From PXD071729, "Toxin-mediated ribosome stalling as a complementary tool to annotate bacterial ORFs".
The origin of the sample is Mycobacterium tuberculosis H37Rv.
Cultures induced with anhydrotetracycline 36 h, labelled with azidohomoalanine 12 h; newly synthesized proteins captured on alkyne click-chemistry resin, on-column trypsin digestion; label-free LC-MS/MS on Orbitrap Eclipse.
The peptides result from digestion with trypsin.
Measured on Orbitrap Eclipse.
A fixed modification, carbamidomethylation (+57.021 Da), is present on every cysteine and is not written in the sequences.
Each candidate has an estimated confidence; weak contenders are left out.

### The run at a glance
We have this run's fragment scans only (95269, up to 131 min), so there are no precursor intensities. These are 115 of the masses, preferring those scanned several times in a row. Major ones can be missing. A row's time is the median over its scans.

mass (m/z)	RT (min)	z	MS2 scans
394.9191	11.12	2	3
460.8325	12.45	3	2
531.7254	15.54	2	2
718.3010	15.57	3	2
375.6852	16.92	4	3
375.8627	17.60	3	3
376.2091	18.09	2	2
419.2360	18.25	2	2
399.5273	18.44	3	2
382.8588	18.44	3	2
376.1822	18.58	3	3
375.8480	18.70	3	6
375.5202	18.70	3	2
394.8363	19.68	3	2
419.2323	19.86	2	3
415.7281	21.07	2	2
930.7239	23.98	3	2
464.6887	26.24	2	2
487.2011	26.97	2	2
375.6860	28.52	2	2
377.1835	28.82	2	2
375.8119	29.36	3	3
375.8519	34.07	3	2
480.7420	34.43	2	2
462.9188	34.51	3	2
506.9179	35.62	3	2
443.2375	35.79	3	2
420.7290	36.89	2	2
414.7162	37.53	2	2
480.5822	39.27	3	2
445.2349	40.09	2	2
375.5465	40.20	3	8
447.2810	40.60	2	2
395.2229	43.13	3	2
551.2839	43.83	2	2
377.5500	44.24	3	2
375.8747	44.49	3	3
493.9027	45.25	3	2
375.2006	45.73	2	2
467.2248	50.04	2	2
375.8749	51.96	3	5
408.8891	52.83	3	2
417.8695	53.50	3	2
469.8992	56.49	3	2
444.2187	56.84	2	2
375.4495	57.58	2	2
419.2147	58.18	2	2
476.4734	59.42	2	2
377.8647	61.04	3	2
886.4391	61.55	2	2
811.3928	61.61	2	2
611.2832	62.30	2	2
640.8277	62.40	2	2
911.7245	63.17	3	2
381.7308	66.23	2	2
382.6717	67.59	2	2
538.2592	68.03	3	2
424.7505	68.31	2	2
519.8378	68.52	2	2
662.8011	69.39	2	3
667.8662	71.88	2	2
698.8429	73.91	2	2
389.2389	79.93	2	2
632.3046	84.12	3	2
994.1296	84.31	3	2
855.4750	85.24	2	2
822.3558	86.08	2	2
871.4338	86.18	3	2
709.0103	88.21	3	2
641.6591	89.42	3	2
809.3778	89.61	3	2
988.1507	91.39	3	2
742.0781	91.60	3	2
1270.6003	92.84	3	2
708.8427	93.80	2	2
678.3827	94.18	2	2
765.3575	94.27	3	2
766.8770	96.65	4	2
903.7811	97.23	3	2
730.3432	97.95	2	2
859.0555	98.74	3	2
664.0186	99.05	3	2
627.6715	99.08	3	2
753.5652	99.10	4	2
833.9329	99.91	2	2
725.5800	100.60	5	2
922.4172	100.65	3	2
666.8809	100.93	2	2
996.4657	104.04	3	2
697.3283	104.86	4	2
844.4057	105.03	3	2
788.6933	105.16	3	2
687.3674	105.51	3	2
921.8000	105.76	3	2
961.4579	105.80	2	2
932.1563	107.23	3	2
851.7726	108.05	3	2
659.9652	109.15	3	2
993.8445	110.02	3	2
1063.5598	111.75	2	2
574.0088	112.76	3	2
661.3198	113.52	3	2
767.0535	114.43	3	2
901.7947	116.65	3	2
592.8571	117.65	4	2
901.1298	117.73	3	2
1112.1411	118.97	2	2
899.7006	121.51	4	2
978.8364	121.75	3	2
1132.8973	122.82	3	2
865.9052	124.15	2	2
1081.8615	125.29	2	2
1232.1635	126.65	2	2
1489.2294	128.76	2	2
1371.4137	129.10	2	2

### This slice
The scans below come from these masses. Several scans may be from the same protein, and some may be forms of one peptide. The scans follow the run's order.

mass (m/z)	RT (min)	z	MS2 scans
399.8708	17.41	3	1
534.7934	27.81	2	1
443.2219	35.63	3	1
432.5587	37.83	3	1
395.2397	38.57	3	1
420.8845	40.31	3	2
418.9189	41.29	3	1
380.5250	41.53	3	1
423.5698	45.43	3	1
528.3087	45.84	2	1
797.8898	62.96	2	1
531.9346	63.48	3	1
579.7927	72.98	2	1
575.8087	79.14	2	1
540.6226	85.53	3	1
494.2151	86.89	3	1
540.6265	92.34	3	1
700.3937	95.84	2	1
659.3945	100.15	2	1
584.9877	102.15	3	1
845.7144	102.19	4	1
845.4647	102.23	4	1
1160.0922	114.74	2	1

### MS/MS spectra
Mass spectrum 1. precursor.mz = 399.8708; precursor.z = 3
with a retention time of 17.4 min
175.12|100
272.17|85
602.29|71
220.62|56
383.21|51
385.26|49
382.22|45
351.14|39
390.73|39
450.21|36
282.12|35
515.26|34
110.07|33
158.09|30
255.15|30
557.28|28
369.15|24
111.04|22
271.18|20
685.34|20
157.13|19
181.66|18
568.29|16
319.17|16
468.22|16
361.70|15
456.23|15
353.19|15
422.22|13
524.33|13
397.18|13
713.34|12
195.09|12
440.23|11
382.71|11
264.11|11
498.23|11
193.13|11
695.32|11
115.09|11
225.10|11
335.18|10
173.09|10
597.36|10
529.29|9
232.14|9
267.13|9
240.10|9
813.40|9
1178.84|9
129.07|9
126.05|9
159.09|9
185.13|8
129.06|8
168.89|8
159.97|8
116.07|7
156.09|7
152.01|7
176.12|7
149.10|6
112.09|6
What it could be: {"LAEAQQTHSGR": "99%"}
Matched peaks: imm H (110.07) | imm R-NH3 (112.09) | a2+ (157.13) | y1-NH3+ (158.09) | y1+ (175.12) | b2+ (185.13) | y2+ (232.14) | y3+ (319.17) | y4+ (456.23) | y5+ (557.28) | y6+ (685.34) | y7+ (813.40)
Likely also present: SGHSVQSDQPR, charge 3, m/z 399.86; its peaks: y2+ (272.17) | b3+ (282.12) | b4+ (369.15) | b5+ (468.22) | y4+ (515.26) | y5+ (602.29)

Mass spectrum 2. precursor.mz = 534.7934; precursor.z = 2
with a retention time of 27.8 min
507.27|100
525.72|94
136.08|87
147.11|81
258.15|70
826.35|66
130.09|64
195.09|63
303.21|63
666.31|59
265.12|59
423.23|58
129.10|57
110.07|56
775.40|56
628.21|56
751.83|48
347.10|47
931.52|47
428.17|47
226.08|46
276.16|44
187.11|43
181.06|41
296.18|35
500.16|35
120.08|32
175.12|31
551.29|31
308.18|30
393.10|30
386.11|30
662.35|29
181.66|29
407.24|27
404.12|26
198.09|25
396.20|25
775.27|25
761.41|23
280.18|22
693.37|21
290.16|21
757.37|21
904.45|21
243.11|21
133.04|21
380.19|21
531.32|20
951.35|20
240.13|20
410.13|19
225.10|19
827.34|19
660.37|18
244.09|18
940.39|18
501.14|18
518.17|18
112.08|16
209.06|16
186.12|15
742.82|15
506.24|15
What it could be: {"HGLVAGATGTGK": "90%"}
Matched peaks: imm H (110.07) | y1-H2O+ (129.10) | y1-NH3+ (130.09) | y1+ (147.11) | y2-H2O+ (186.12) | y2-NH3+ (187.11) | b2+ (195.09) | a3+ (280.18) | b3-H2O+ (290.16) | b3+ (308.18) | b4+ (407.24) | y8+ (662.35) | y9+ (761.41) | b11-H2O+ (904.45) | y11+ (931.52)
Likely also present: QNCDQFEK, charge 2, m/z 534.72; its peaks: b2+ (243.11) | y2+ (276.16) | y3+ (423.23) | y4+ (551.29) | y5+ (666.31) | y6+ (826.35)

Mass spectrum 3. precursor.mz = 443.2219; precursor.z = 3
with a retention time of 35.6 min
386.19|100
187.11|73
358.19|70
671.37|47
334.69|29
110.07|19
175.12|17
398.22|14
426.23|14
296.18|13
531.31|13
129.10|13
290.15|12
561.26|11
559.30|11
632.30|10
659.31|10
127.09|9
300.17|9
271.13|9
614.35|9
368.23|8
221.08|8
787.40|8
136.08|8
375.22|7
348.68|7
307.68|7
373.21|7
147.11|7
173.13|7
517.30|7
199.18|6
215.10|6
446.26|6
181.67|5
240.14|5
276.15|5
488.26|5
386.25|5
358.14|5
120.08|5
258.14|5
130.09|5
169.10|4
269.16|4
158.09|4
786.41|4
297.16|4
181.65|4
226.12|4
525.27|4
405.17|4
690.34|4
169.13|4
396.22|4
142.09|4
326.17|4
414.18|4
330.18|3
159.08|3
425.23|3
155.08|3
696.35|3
What it could be: {"RIW[+31.9898]AHAGVDDR": "85%"}
Matched peaks: imm H (110.07) | b2-NH3++ (127.09) | y1-NH3+ (158.09) | y1+ (175.12) | y2+ (290.15) | b5++ (348.68) | y3+ (405.17) | b3+ (488.26) | a4+ (531.31) | b4+ (559.30) | y5+ (561.26) | y6+ (632.30) | b5+ (696.35)

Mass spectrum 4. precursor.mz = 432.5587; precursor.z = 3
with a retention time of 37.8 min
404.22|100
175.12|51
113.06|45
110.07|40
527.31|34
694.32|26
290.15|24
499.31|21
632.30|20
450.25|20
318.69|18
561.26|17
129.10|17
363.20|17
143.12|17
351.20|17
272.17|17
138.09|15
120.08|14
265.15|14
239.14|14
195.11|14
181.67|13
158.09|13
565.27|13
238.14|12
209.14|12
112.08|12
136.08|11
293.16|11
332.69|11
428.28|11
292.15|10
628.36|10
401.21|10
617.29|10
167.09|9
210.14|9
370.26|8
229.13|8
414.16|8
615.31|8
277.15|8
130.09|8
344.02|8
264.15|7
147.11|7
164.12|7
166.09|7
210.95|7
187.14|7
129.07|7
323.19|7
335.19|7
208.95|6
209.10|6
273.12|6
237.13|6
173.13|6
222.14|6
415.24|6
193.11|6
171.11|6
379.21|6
Against scan 3, this peptide measures about 31.99 Da lighter. Recurring here: scan 3's y1+, y2+, y5+ and y6+. Shifted by that mass, divided by the ion's charge: scan 3's b4+ to 527.31, b5++ to 332.69.
What it could be: {"RIWAHAGVDDR": "99%"}
Matched peaks: imm H (110.07) | y1-NH3+ (158.09) | y1+ (175.12) | y2-NH3+ (273.12) | y2+ (290.15) | b5++ (332.69) | a3+ (428.28) | a4+ (499.31) | b4+ (527.31) | y5+ (561.26) | y6+ (632.30)
Likely also present: AVEDAGFR, charge 2, m/z 432.71; its peaks: b2+ (171.11) | y3+ (379.21) | y4+ (450.25) | y5+ (565.27) | y6+ (694.32)

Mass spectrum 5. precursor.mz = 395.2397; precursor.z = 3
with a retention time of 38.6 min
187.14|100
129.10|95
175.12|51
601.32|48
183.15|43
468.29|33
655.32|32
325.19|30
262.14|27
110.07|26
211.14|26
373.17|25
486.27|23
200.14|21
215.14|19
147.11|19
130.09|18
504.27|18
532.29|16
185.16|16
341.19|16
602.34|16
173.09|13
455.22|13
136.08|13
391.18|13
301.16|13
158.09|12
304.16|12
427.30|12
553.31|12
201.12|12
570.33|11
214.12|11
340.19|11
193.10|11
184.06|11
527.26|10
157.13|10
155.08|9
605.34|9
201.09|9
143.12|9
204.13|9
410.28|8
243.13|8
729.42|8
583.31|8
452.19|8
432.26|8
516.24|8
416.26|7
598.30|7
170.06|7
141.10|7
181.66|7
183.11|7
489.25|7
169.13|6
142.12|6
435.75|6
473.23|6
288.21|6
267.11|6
What it could be: {"KVNIKPLEDK": "99%"}
Matched peaks: y1-H2O+ (129.10) | y1-NH3+ (130.09) | y1+ (147.11) | b2-NH3+ (211.14) | y2+ (262.14) | y5++ (301.16) | b3-NH3+ (325.19) | PLE internal (340.19) | y3-H2O+ (373.17) | y3+ (391.18) | PLED internal (455.22) | y4+ (504.27) | y5-H2O+ (583.31) | y5+ (601.32) | y6+ (729.42)

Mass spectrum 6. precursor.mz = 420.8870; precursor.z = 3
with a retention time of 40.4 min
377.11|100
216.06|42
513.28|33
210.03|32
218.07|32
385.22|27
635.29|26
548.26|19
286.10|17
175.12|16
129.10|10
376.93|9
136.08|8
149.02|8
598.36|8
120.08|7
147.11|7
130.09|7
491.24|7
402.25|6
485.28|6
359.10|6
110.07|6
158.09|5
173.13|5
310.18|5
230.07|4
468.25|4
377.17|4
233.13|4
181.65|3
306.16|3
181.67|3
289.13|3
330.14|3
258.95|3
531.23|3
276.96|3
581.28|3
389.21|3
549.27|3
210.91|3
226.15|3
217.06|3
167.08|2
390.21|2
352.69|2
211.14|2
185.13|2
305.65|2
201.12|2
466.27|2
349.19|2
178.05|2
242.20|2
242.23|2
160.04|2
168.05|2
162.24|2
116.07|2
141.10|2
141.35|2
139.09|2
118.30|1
What it could be: {"RIDQLSGGQMR": "99%"}
Matched peaks: y1-NH3+ (158.09) | y1+ (175.12) | a2+ (242.20) | y2-NH3+ (289.13) | y2+ (306.16) | SGGQ internal (330.14) | b3+ (385.22) | a4+ (485.28) | y4+ (491.24) | b4+ (513.28) | y5-NH3+ (531.23) | y5+ (548.26) | y6+ (635.29)

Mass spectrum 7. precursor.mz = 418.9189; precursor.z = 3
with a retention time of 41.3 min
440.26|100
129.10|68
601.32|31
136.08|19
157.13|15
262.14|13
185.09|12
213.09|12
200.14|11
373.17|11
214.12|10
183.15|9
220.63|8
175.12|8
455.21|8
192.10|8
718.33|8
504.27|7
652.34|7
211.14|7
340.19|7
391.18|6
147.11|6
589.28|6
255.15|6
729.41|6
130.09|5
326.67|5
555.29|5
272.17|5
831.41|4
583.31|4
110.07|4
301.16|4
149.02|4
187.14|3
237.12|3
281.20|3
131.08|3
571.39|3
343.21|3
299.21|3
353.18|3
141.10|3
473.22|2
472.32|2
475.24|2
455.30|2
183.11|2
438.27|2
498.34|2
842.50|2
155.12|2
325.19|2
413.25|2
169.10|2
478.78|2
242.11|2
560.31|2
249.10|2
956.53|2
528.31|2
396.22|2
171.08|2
Compared with scan 5, the neutral mass is about 71.04 Da heavier. Shared peaks include that scan's y1+, y2+, y3+, y4+, y5+, y5++ and y6+.
What it could be: {"AKVNIKPLEDK": "99%"}
Matched peaks: y1-H2O+ (129.10) | y1-NH3+ (130.09) | b3-H2O++ (141.10) | y1+ (147.11) | b2-NH3+ (183.11) | b2+ (200.14) | y2+ (262.14) | b3-H2O+ (281.20) | b3+ (299.21) | y5++ (301.16) | PLE internal (340.19) | y3-H2O+ (373.17) | y3+ (391.18) | b4-NH3+ (396.22) | b4+ (413.25) | PLED internal (455.21) | KVNI internal (455.30) | y8++ (478.78) | y4+ (504.27) | y9++ (528.31) | y5-H2O+ (583.31) | y5+ (601.32) | y6+ (729.41) | y7+ (842.50) | y8+ (956.53)
Likely also present: YTSALENYHR, charge 3, m/z 418.54; its peaks: y1+ (175.12) | y3+ (475.24) | y4+ (589.28) | y5+ (718.33) | y6+ (831.41)

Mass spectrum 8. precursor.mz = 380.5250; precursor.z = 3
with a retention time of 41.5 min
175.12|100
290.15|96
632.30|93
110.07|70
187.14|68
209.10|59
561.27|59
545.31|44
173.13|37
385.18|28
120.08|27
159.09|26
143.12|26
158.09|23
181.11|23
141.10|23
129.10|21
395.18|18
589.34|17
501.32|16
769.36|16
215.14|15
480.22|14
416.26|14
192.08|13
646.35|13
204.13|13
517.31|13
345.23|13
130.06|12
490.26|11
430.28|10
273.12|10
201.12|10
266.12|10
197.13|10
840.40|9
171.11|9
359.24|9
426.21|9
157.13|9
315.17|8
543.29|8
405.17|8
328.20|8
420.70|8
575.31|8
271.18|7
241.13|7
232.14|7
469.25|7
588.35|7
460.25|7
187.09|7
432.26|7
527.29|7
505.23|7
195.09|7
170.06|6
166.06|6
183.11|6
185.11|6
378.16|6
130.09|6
Against scan 4, the neutral mass is about 156.10 Da lighter. Recurring here: that scan's y1+, y2+, y5+ and y6+.
What it could be: {"IWAHAGVDDR": "99%"}
Matched peaks: imm H (110.07) | y1-NH3+ (158.09) | imm W (159.09) | y1+ (175.12) | AH-CO internal (181.11) | AH internal (209.10) | HAG internal (266.12) | y2-NH3+ (273.12) | y2+ (290.15) | y7++ (385.18) | WAH internal (395.18) | y3+ (405.17) | y8++ (420.70) | y9-NH3++ (505.23) | y5+ (561.27) | y6+ (632.30) | y7+ (769.36) | y8+ (840.40)

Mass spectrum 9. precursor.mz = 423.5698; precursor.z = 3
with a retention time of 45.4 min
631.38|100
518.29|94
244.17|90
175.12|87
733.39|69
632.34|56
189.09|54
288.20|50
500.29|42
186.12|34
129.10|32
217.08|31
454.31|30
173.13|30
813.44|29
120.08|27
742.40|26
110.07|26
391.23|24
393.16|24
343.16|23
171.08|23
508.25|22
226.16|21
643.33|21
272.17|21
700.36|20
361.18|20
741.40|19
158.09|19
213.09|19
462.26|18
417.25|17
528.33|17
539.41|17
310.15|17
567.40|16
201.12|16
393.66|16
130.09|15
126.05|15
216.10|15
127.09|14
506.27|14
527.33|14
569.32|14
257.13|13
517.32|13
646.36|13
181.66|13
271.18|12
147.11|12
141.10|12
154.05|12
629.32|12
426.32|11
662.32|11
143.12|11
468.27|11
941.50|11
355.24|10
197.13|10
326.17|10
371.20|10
What it could be: {"VAGVQAVHAYPR as its M+1 isotope": "99%"}
Matched peaks: imm H (110.07) | a2+ (143.12) | y1-NH3+ (158.09) | y1+ (175.12) | y2+ (272.17) | y4+ (506.27) | y5+ (643.33) | y6+ (742.40) | y7+ (813.44) | y8+ (941.50)

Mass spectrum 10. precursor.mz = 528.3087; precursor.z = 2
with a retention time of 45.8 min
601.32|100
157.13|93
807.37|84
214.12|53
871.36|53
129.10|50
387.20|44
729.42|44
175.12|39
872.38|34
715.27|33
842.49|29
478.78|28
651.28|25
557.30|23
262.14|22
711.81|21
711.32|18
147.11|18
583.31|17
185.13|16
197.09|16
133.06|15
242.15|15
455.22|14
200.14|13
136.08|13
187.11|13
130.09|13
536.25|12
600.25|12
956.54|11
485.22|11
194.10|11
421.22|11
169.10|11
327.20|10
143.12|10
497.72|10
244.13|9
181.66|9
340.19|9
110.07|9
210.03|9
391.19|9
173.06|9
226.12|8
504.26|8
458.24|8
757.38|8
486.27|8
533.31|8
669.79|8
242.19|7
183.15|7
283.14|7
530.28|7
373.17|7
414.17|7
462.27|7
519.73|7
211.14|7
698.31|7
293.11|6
Relative to scan 5, this peptide measures about 128.09 Da lighter. Recurring here: scan 5's y1+, y2+, y3+, y4+, y5+ and y6+.
What it could be: {"VNIKPLEDK": "99%"}
Matched peaks: y1-H2O+ (129.10) | y1-NH3+ (130.09) | y1+ (147.11) | b2-NH3+ (197.09) | b2+ (214.12) | y2-H2O+ (244.13) | y2+ (262.14) | b3+ (327.20) | PLE internal (340.19) | y3-H2O+ (373.17) | y3+ (391.19) | PLED internal (455.22) | y8++ (478.78) | y4+ (504.26) | y5-H2O+ (583.31) | y5+ (601.32) | y6+ (729.42) | y7+ (842.49) | y8+ (956.54)

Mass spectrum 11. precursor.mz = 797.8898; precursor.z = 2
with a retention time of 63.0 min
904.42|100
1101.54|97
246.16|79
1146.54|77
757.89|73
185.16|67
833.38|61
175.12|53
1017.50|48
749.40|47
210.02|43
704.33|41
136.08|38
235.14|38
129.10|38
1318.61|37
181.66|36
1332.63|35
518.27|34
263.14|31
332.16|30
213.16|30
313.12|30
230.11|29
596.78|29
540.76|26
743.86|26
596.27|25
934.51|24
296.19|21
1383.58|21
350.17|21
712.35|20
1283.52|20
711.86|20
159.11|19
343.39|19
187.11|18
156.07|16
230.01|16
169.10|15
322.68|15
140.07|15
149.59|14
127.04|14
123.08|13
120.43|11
What it could be: {"VYSVELAEAN[+0.9840]ASNAR": "70%", "VYSVELAEANASN[+0.9840]AR": "25%"}
These differ only in where the modification sits.
Matched peaks (first sequence): imm Y (136.08) | SV-CO internal (159.11) | SV-H2O internal (169.10) | y1+ (175.12) | SV internal (187.11) | a2+ (235.14) | y2+ (246.16) | b2+ (263.14) | b3-H2O+ (332.16) | b3+ (350.17) | y5+ (518.27) | y7+ (704.33) | y8+ (833.38) | y9+ (904.42) | y10+ (1017.50) | y11+ (1146.54) | y13+ (1332.63)

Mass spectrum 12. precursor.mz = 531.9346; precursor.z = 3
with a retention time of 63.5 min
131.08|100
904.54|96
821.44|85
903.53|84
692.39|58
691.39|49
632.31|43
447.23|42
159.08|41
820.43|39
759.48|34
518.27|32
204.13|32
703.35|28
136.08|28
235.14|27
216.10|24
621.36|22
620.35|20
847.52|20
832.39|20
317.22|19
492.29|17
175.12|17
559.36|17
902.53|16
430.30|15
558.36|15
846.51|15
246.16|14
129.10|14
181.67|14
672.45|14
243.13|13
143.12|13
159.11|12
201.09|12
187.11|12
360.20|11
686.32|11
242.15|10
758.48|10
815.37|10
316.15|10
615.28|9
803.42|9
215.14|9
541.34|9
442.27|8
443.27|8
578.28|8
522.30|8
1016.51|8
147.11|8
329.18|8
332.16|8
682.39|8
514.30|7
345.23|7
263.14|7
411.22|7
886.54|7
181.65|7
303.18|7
What it could be: {"VYSVELAEANASNAR": "99%"}
Matched peaks: imm Y (136.08) | y1+ (175.12) | a2+ (235.14) | y2+ (246.16) | b2+ (263.14) | SVE internal (316.15) | b3-H2O+ (332.16) | y3+ (360.20) | y4+ (447.23) | y5+ (518.27) | b5+ (578.28) | y6-NH3+ (615.28) | y6+ (632.31) | y7-NH3+ (686.32) | y7+ (703.35) | y8-NH3+ (815.37) | y8+ (832.39) | y10+ (1016.51)
Likely also present: SAGSSIQLLGK, charge 2, m/z 530.80; its peaks: y1+ (147.11) | b2+ (159.08) | y2+ (204.13) | b3+ (216.10) | y3+ (317.22) | y4+ (430.30) | y5+ (558.36) | y7+ (758.48) | y9+ (902.53)

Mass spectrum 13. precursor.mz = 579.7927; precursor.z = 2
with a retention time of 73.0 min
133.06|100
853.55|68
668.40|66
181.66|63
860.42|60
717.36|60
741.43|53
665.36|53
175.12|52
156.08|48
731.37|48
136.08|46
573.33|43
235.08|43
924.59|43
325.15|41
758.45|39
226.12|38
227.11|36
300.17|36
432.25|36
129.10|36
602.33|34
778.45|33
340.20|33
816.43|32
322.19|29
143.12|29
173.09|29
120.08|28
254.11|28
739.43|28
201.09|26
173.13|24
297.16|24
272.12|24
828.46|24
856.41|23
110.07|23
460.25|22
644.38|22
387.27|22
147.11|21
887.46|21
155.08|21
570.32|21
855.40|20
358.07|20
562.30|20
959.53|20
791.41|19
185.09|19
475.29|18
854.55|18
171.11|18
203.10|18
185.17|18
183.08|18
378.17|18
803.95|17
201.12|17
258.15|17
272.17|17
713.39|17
What it could be: {"EAAAVDYVLAH": "99%"}
Matched peaks: imm H (110.07) | imm Y (136.08) | y1+ (156.08) | a2+ (173.09) | b2-H2O+ (183.08) | b2+ (201.09) | y2+ (227.11) | b3-H2O+ (254.11) | b3+ (272.12) | y3-H2O+ (322.19) | b4-H2O+ (325.15) | y3+ (340.20) | VDY internal (378.17) | y5+ (602.33) | y6+ (717.36) | y7+ (816.43) | y8+ (887.46)

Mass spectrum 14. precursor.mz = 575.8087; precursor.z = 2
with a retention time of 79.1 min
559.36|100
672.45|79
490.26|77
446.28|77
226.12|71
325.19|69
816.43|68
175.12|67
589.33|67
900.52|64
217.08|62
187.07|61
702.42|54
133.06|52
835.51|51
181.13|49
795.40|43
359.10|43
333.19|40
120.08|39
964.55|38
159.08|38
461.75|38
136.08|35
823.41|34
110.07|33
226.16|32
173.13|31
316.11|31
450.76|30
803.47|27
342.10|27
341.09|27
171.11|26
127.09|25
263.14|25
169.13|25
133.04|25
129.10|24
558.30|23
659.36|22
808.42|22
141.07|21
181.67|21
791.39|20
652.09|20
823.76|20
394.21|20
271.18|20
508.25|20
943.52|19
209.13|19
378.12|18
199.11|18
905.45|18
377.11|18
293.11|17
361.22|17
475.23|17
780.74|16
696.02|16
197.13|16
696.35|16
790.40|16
What it could be: {"GEEYLILSAR": "99%"}
Matched peaks: imm Y (136.08) | a2+ (159.08) | y1+ (175.12) | b2+ (187.07) | y5-H2O++ (271.18) | b3+ (316.11) | y3+ (333.19) | y4+ (446.28) | y5+ (559.36) | y6+ (672.45) | y7+ (835.51) | b8+ (905.45) | y8+ (964.55)

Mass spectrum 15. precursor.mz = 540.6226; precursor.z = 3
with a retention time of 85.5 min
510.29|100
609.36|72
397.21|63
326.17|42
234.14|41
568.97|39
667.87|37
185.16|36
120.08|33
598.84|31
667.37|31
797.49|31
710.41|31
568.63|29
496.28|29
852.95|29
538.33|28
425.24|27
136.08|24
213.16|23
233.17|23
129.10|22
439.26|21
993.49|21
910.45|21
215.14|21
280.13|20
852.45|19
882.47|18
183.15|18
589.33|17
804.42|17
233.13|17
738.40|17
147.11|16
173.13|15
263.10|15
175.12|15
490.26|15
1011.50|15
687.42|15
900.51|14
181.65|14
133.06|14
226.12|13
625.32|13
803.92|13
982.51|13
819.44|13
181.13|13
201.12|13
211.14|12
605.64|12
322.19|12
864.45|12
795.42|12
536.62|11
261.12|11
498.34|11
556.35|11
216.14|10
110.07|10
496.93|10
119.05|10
What it could be: {"IPLDVAEGDTVIYSK": "99%"}
Matched peaks: y1-H2O+ (129.10) | imm Y (136.08) | y1+ (147.11) | a2+ (183.15) | b2+ (211.14) | y2-H2O+ (216.14) | y2+ (234.14) | PLD internal (326.17) | y3+ (397.21) | PLDV internal (425.24) | b4+ (439.26) | PLDVA internal (496.28) | y4+ (510.29) | b5+ (538.33) | b6+ (609.36) | PLDVAE internal (625.32) | y6+ (710.41) | b7+ (738.40) | b8+ (795.42) | y8-H2O+ (864.45) | y8+ (882.47) | b9+ (910.45) | b10-H2O+ (993.49) | b10+ (1011.50)

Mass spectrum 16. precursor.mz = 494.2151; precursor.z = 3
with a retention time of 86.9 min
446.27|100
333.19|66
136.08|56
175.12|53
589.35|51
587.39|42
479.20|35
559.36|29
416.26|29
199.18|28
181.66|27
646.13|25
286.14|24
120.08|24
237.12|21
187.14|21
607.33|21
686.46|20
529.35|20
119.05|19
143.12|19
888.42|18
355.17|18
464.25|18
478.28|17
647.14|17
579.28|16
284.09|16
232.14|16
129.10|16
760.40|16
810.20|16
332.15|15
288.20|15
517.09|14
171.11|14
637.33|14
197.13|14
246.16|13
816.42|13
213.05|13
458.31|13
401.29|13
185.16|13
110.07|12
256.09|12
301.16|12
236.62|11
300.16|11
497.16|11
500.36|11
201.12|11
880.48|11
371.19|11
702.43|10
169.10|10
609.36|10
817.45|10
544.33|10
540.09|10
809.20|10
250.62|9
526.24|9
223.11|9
Against scan 14, the neutral mass is about 330.02 Da heavier. Shared peaks include scan 14's y1+, y3+, y4+ and y5+. Shifted by that mass: scan 14's b2+ to 517.09 (b4+ here), b3+ to 646.13 (b5+ here).
What it could be: {"YNGEEYLILSAR and an iron(III) ion in place of three protons (+52.911 Da), position not fixed by the fragments": "90%"}
Matched peaks: imm Y (136.08) | y1+ (175.12) | y2+ (246.16) | y3+ (333.19) | y4+ (446.27) | b4+ (517.09) | y5+ (559.36) | b5+ (646.13) | b6+ (809.20)

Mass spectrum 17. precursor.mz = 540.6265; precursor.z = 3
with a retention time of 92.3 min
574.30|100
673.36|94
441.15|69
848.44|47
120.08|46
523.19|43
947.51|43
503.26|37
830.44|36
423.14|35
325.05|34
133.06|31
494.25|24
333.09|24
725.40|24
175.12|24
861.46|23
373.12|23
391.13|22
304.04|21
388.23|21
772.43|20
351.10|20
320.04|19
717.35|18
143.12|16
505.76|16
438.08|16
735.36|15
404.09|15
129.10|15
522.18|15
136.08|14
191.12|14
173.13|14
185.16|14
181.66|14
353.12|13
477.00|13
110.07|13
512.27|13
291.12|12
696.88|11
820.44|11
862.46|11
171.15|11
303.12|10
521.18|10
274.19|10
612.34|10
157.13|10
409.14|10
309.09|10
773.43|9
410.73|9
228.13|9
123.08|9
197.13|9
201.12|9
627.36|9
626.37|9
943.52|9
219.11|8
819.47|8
What it could be: {"GWLHPGSIVVADNVR": "99%"}
Matched peaks: imm H (110.07) | y1+ (175.12) | y2+ (274.19) | y3+ (388.23) | b4+ (494.25) | y4+ (503.26) | y5+ (574.30) | y6+ (673.36) | b7-H2O+ (717.35) | b7+ (735.36) | y7+ (772.43) | b8-H2O+ (830.44) | b8+ (848.44) | b9+ (947.51)

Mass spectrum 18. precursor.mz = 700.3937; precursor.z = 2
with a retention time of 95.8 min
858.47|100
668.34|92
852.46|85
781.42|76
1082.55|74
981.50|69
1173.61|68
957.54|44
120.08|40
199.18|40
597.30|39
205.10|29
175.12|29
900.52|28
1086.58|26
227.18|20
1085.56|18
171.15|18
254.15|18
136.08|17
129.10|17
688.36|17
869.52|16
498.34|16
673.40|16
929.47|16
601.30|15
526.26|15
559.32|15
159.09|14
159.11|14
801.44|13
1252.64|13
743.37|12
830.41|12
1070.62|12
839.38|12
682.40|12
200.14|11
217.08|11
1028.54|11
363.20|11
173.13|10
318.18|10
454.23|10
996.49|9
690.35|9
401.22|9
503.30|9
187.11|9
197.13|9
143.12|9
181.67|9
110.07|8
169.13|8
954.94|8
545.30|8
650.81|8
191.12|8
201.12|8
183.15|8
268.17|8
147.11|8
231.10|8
What it could be: {"LLSEVGLEALAER": "99%"}
Matched peaks: y1+ (175.12) | a2+ (199.18) | b2+ (227.18) | y5+ (559.32) | y6+ (688.36) | y7+ (801.44) | y8+ (858.47) | y9+ (957.54) | y10+ (1086.58) | y11+ (1173.61)
Likely also present: SVVTGRDDVVGIDSSIILPR, charge 3, m/z 700.06; its peaks: b2+ (187.11) | y4+ (498.34) | y8+ (900.52) | b9+ (929.47) | b10+ (1028.54) | y10+ (1070.62) | b11+ (1085.56)

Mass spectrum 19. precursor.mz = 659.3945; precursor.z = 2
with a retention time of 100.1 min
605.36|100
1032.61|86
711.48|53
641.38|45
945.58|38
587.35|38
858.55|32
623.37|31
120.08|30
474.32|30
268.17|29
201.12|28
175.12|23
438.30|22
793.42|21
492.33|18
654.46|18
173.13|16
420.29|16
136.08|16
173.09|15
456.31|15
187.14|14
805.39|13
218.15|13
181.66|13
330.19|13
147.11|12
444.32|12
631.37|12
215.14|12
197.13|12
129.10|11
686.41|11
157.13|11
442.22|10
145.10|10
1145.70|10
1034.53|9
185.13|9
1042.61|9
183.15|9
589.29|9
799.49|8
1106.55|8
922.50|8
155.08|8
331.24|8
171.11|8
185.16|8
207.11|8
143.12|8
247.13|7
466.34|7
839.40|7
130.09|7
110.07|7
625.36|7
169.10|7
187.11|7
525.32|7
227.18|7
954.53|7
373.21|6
What it could be: {"ATISSFGPILLAK": "99%"}
Matched peaks: imm F (120.08) | y1-H2O+ (129.10) | y1-NH3+ (130.09) | a2+ (145.10) | y1+ (147.11) | b2-H2O+ (155.08) | b2+ (173.09) | y2-NH3+ (201.12) | y2+ (218.15) | b3-H2O+ (268.17) | y3+ (331.24) | b4+ (373.21) | y4+ (444.32) | b6-H2O+ (589.29) | y6+ (654.46) | y7+ (711.48) | y8+ (858.55) | y9+ (945.58) | y10+ (1032.61) | y11+ (1145.70)

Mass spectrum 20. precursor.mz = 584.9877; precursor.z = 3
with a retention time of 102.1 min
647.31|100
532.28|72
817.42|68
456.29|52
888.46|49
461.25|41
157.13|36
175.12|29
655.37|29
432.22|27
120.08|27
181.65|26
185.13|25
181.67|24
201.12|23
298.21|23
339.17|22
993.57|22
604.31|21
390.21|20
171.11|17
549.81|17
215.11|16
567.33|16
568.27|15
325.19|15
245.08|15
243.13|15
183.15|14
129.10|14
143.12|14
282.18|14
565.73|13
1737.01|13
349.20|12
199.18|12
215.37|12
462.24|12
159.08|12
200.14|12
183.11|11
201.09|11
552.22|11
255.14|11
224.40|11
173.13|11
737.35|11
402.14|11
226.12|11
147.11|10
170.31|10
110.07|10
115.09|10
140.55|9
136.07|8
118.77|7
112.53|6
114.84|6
What it could be: {"ALILDEPLAGLDAASQR": "99%"}
Matched peaks: GL-CO internal (143.12) | a2+ (157.13) | AS internal (159.08) | GL internal (171.11) | y1+ (175.12) | b2+ (185.13) | DE internal (245.08) | PLA internal (282.18) | b3+ (298.21) | y3+ (390.21) | y4+ (461.25) | y5+ (532.28) | y6+ (647.31) | b6+ (655.37) | y8+ (817.42) | y9+ (888.46) | b10+ (993.57)

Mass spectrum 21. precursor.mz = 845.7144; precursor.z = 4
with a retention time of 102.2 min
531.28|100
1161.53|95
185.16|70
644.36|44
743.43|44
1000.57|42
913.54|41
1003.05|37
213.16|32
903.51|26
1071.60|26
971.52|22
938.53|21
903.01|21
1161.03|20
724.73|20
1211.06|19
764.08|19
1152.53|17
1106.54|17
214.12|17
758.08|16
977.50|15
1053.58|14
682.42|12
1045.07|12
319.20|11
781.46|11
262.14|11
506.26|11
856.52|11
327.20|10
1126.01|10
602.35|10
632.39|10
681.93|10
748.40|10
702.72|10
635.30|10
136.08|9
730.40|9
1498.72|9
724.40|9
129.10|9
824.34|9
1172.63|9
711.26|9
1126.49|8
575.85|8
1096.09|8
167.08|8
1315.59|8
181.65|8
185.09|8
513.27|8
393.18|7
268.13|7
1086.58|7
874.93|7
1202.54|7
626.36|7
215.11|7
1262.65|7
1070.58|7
What it could be: {"VNIKPLEDKILVQANEAETTTASGLVIPDTAK as its M+1 isotope": "99%"}
Matched peaks: y1-H2O+ (129.10) | LV-CO internal (185.16) | LV internal (213.16) | b2+ (214.12) | y3+ (319.20) | b3+ (327.20) | y5-H2O+ (513.27) | y5+ (531.28) | b10++ (575.85) | b16+++ (602.35) | y6-H2O+ (626.36) | b11++ (632.39) | y6+ (644.36) | b12++ (681.93) | b19+++ (702.72) | y7+ (743.43) | b14++ (781.46) | y8+ (856.52) | b16++ (903.01) | b16++ 13C (903.51) | y9+ (913.54) | b17++ (938.53) | y10+ (1000.57) | b18++ (1003.05) | b19-NH3++ (1045.07) | b19++ (1053.58) | y11+ (1071.60)

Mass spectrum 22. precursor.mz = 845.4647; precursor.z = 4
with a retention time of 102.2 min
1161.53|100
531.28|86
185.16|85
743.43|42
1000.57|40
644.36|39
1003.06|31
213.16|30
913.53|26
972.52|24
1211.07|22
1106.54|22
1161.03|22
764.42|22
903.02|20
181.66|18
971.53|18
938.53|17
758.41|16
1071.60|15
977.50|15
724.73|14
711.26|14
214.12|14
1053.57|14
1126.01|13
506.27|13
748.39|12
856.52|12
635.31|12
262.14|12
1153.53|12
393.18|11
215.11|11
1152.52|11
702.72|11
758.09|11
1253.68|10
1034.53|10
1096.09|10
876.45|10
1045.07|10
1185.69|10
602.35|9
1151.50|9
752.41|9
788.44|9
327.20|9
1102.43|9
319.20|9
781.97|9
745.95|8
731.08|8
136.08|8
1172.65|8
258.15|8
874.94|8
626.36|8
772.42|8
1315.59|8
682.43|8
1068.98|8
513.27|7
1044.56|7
What it could be: {"VNIKPLEDKILVQANEAETTTASGLVIPDTAK": "99%"}
Matched peaks: b2+ (214.12) | SGL internal (258.15) | y3+ (319.20) | b3+ (327.20) | y5-H2O+ (513.27) | y5+ (531.28) | b16+++ (602.35) | y6-H2O+ (626.36) | y6+ (644.36) | b19+++ (702.72) | y7+ (743.43) | b13++ (745.95) | y8+ (856.52) | b16++ (903.02) | y9+ (913.53) | b17++ (938.53) | y10+ (1000.57) | b18++ (1003.06) | b19-H2O++ (1044.56) | b19-NH3++ (1045.07) | b19++ (1053.57) | y11+ (1071.60) | y12+ (1172.65)
Likely also present: IVADEEEHIDYLETQLELMDK, charge 3, m/z 845.07; its peaks: b2+ (213.16) | y2+ (262.14) | y3+ (393.18) | y4+ (506.27) | y5+ (635.31) | y6+ (748.39) | y7+ (876.45) | y8+ (977.50) | y9+ (1106.54)

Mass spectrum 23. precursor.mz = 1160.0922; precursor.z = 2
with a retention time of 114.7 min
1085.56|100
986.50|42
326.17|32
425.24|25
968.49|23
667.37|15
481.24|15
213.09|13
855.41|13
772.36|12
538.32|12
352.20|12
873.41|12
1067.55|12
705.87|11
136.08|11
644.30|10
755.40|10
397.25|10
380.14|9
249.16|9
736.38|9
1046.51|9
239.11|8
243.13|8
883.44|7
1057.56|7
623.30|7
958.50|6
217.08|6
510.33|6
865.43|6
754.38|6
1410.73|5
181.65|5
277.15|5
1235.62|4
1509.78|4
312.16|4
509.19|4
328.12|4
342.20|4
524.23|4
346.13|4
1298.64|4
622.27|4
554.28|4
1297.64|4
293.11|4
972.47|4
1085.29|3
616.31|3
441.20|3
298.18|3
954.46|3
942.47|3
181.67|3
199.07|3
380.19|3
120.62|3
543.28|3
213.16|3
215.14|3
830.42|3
What it could be: {"THLEYQTLVPDLVLESEYLG": "99%"}
Matched peaks: imm Y (136.08) | ES-H2O internal (199.07) | PD internal (213.09) | LV internal (213.16) | TL internal (215.14) | ES internal (217.08) | b2+ (239.11) | LE internal (243.13) | YL-CO internal (249.16) | YL internal (277.15) | EY internal (293.11) | VPD internal (312.16) | PDL internal (326.17) | VLE internal (342.20) | ESE internal (346.13) | b3+ (352.20) | SEY internal (380.14) | HLE internal (380.19) | LVPD internal (425.24) | b4+ (481.24) | ESEY internal (509.19) | PDLVL internal (538.32) | a5+ (616.31) | b5+ (644.30) | PDLVLE internal (667.37) | b12++ (705.87) | b13++ (755.40) | b6+ (772.36) | b7-H2O+ (855.41) | b7+ (873.41) | a8+ (958.50) | b8-H2O+ (968.49) | b8+ (986.50) | a9+ (1057.56) | b9-H2O+ (1067.55) | b9+ (1085.56) | b11+ (1297.64) | b11+ 13C (1298.64) | b12+ (1410.73) | b13+ (1509.78)

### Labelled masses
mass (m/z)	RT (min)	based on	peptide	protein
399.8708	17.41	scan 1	LAEAQQTHSGR	Conserved protein (O06194)
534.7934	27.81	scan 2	HGLVAGATGTGK	Conserved protein (I6Y0X6)
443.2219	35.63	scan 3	RIW[+31.9898]AHAGVDDR	Rv1703c
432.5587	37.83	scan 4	RIWAHAGVDDR	Rv1703c
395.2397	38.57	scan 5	KVNIKPLEDK	groES
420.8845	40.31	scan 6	RIDQLSGGQMR	Rv2326c
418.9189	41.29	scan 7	AKVNIKPLEDK	groES
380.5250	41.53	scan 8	IWAHAGVDDR	Rv1703c
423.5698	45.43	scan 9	VAGVQAVHAYPR as its M+1 isotope	ctpG
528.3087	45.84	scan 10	VNIKPLEDK	groES
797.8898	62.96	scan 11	VYSVELAEAN[+0.9840]ASNAR (site uncertain)	Rv1703c
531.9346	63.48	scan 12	VYSVELAEANASNAR	Rv1703c
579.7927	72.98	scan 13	EAAAVDYVLAH	Rv1703c
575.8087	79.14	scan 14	GEEYLILSAR	groES
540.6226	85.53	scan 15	IPLDVAEGDTVIYSK	groES
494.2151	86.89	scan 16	YNGEEYLILSAR and an iron(III) ion in place of three protons (+52.911 Da), position not fixed by the fragments	groES
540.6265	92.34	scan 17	GWLHPGSIVVADNVR	Rv1703c
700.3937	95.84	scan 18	LLSEVGLEALAER	Rv2326c
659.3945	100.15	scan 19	ATISSFGPILLAK	Conserved protein (I6Y0X6)
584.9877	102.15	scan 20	ALILDEPLAGLDAASQR	Rv2326c
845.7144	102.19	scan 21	VNIKPLEDKILVQANEAETTTASGLVIPDTAK as its M+1 isotope	groES
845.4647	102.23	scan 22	VNIKPLEDKILVQANEAETTTASGLVIPDTAK	groES
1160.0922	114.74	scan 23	THLEYQTLVPDLVLESEYLG	Rv1703c

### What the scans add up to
- Scans 2 and 19: 2 peptides of Conserved protein (Rv2510c, I6Y0X6). These scans cover residues 55-66 and 140-152 of its 533 residues.
- Scans 3, 4, 8, 11, 12, 13, 17 and 23: 6 peptides of Probable O-methyltransferase Rv1703c (Rv1703c, L0TAD5). These scans cover residues 19-29, 98-123, 174-188 and 214-233 of its 233 residues.
- Scans 5, 7, 10, 14, 15, 16, 21 and 22: 7 peptides of Co-chaperonin GroES (groES, P9WPE5). These scans cover residues 2-35, 59-73 and 81-92 of its 100 residues.
- Scans 6, 18 and 20: 3 peptides of Uncharacterized ABC transporter ATP-binding protein Rv2326c (Rv2326c, P9WQI7). These scans cover residues 357-369, 603-613 and 627-643 of its 697 residues.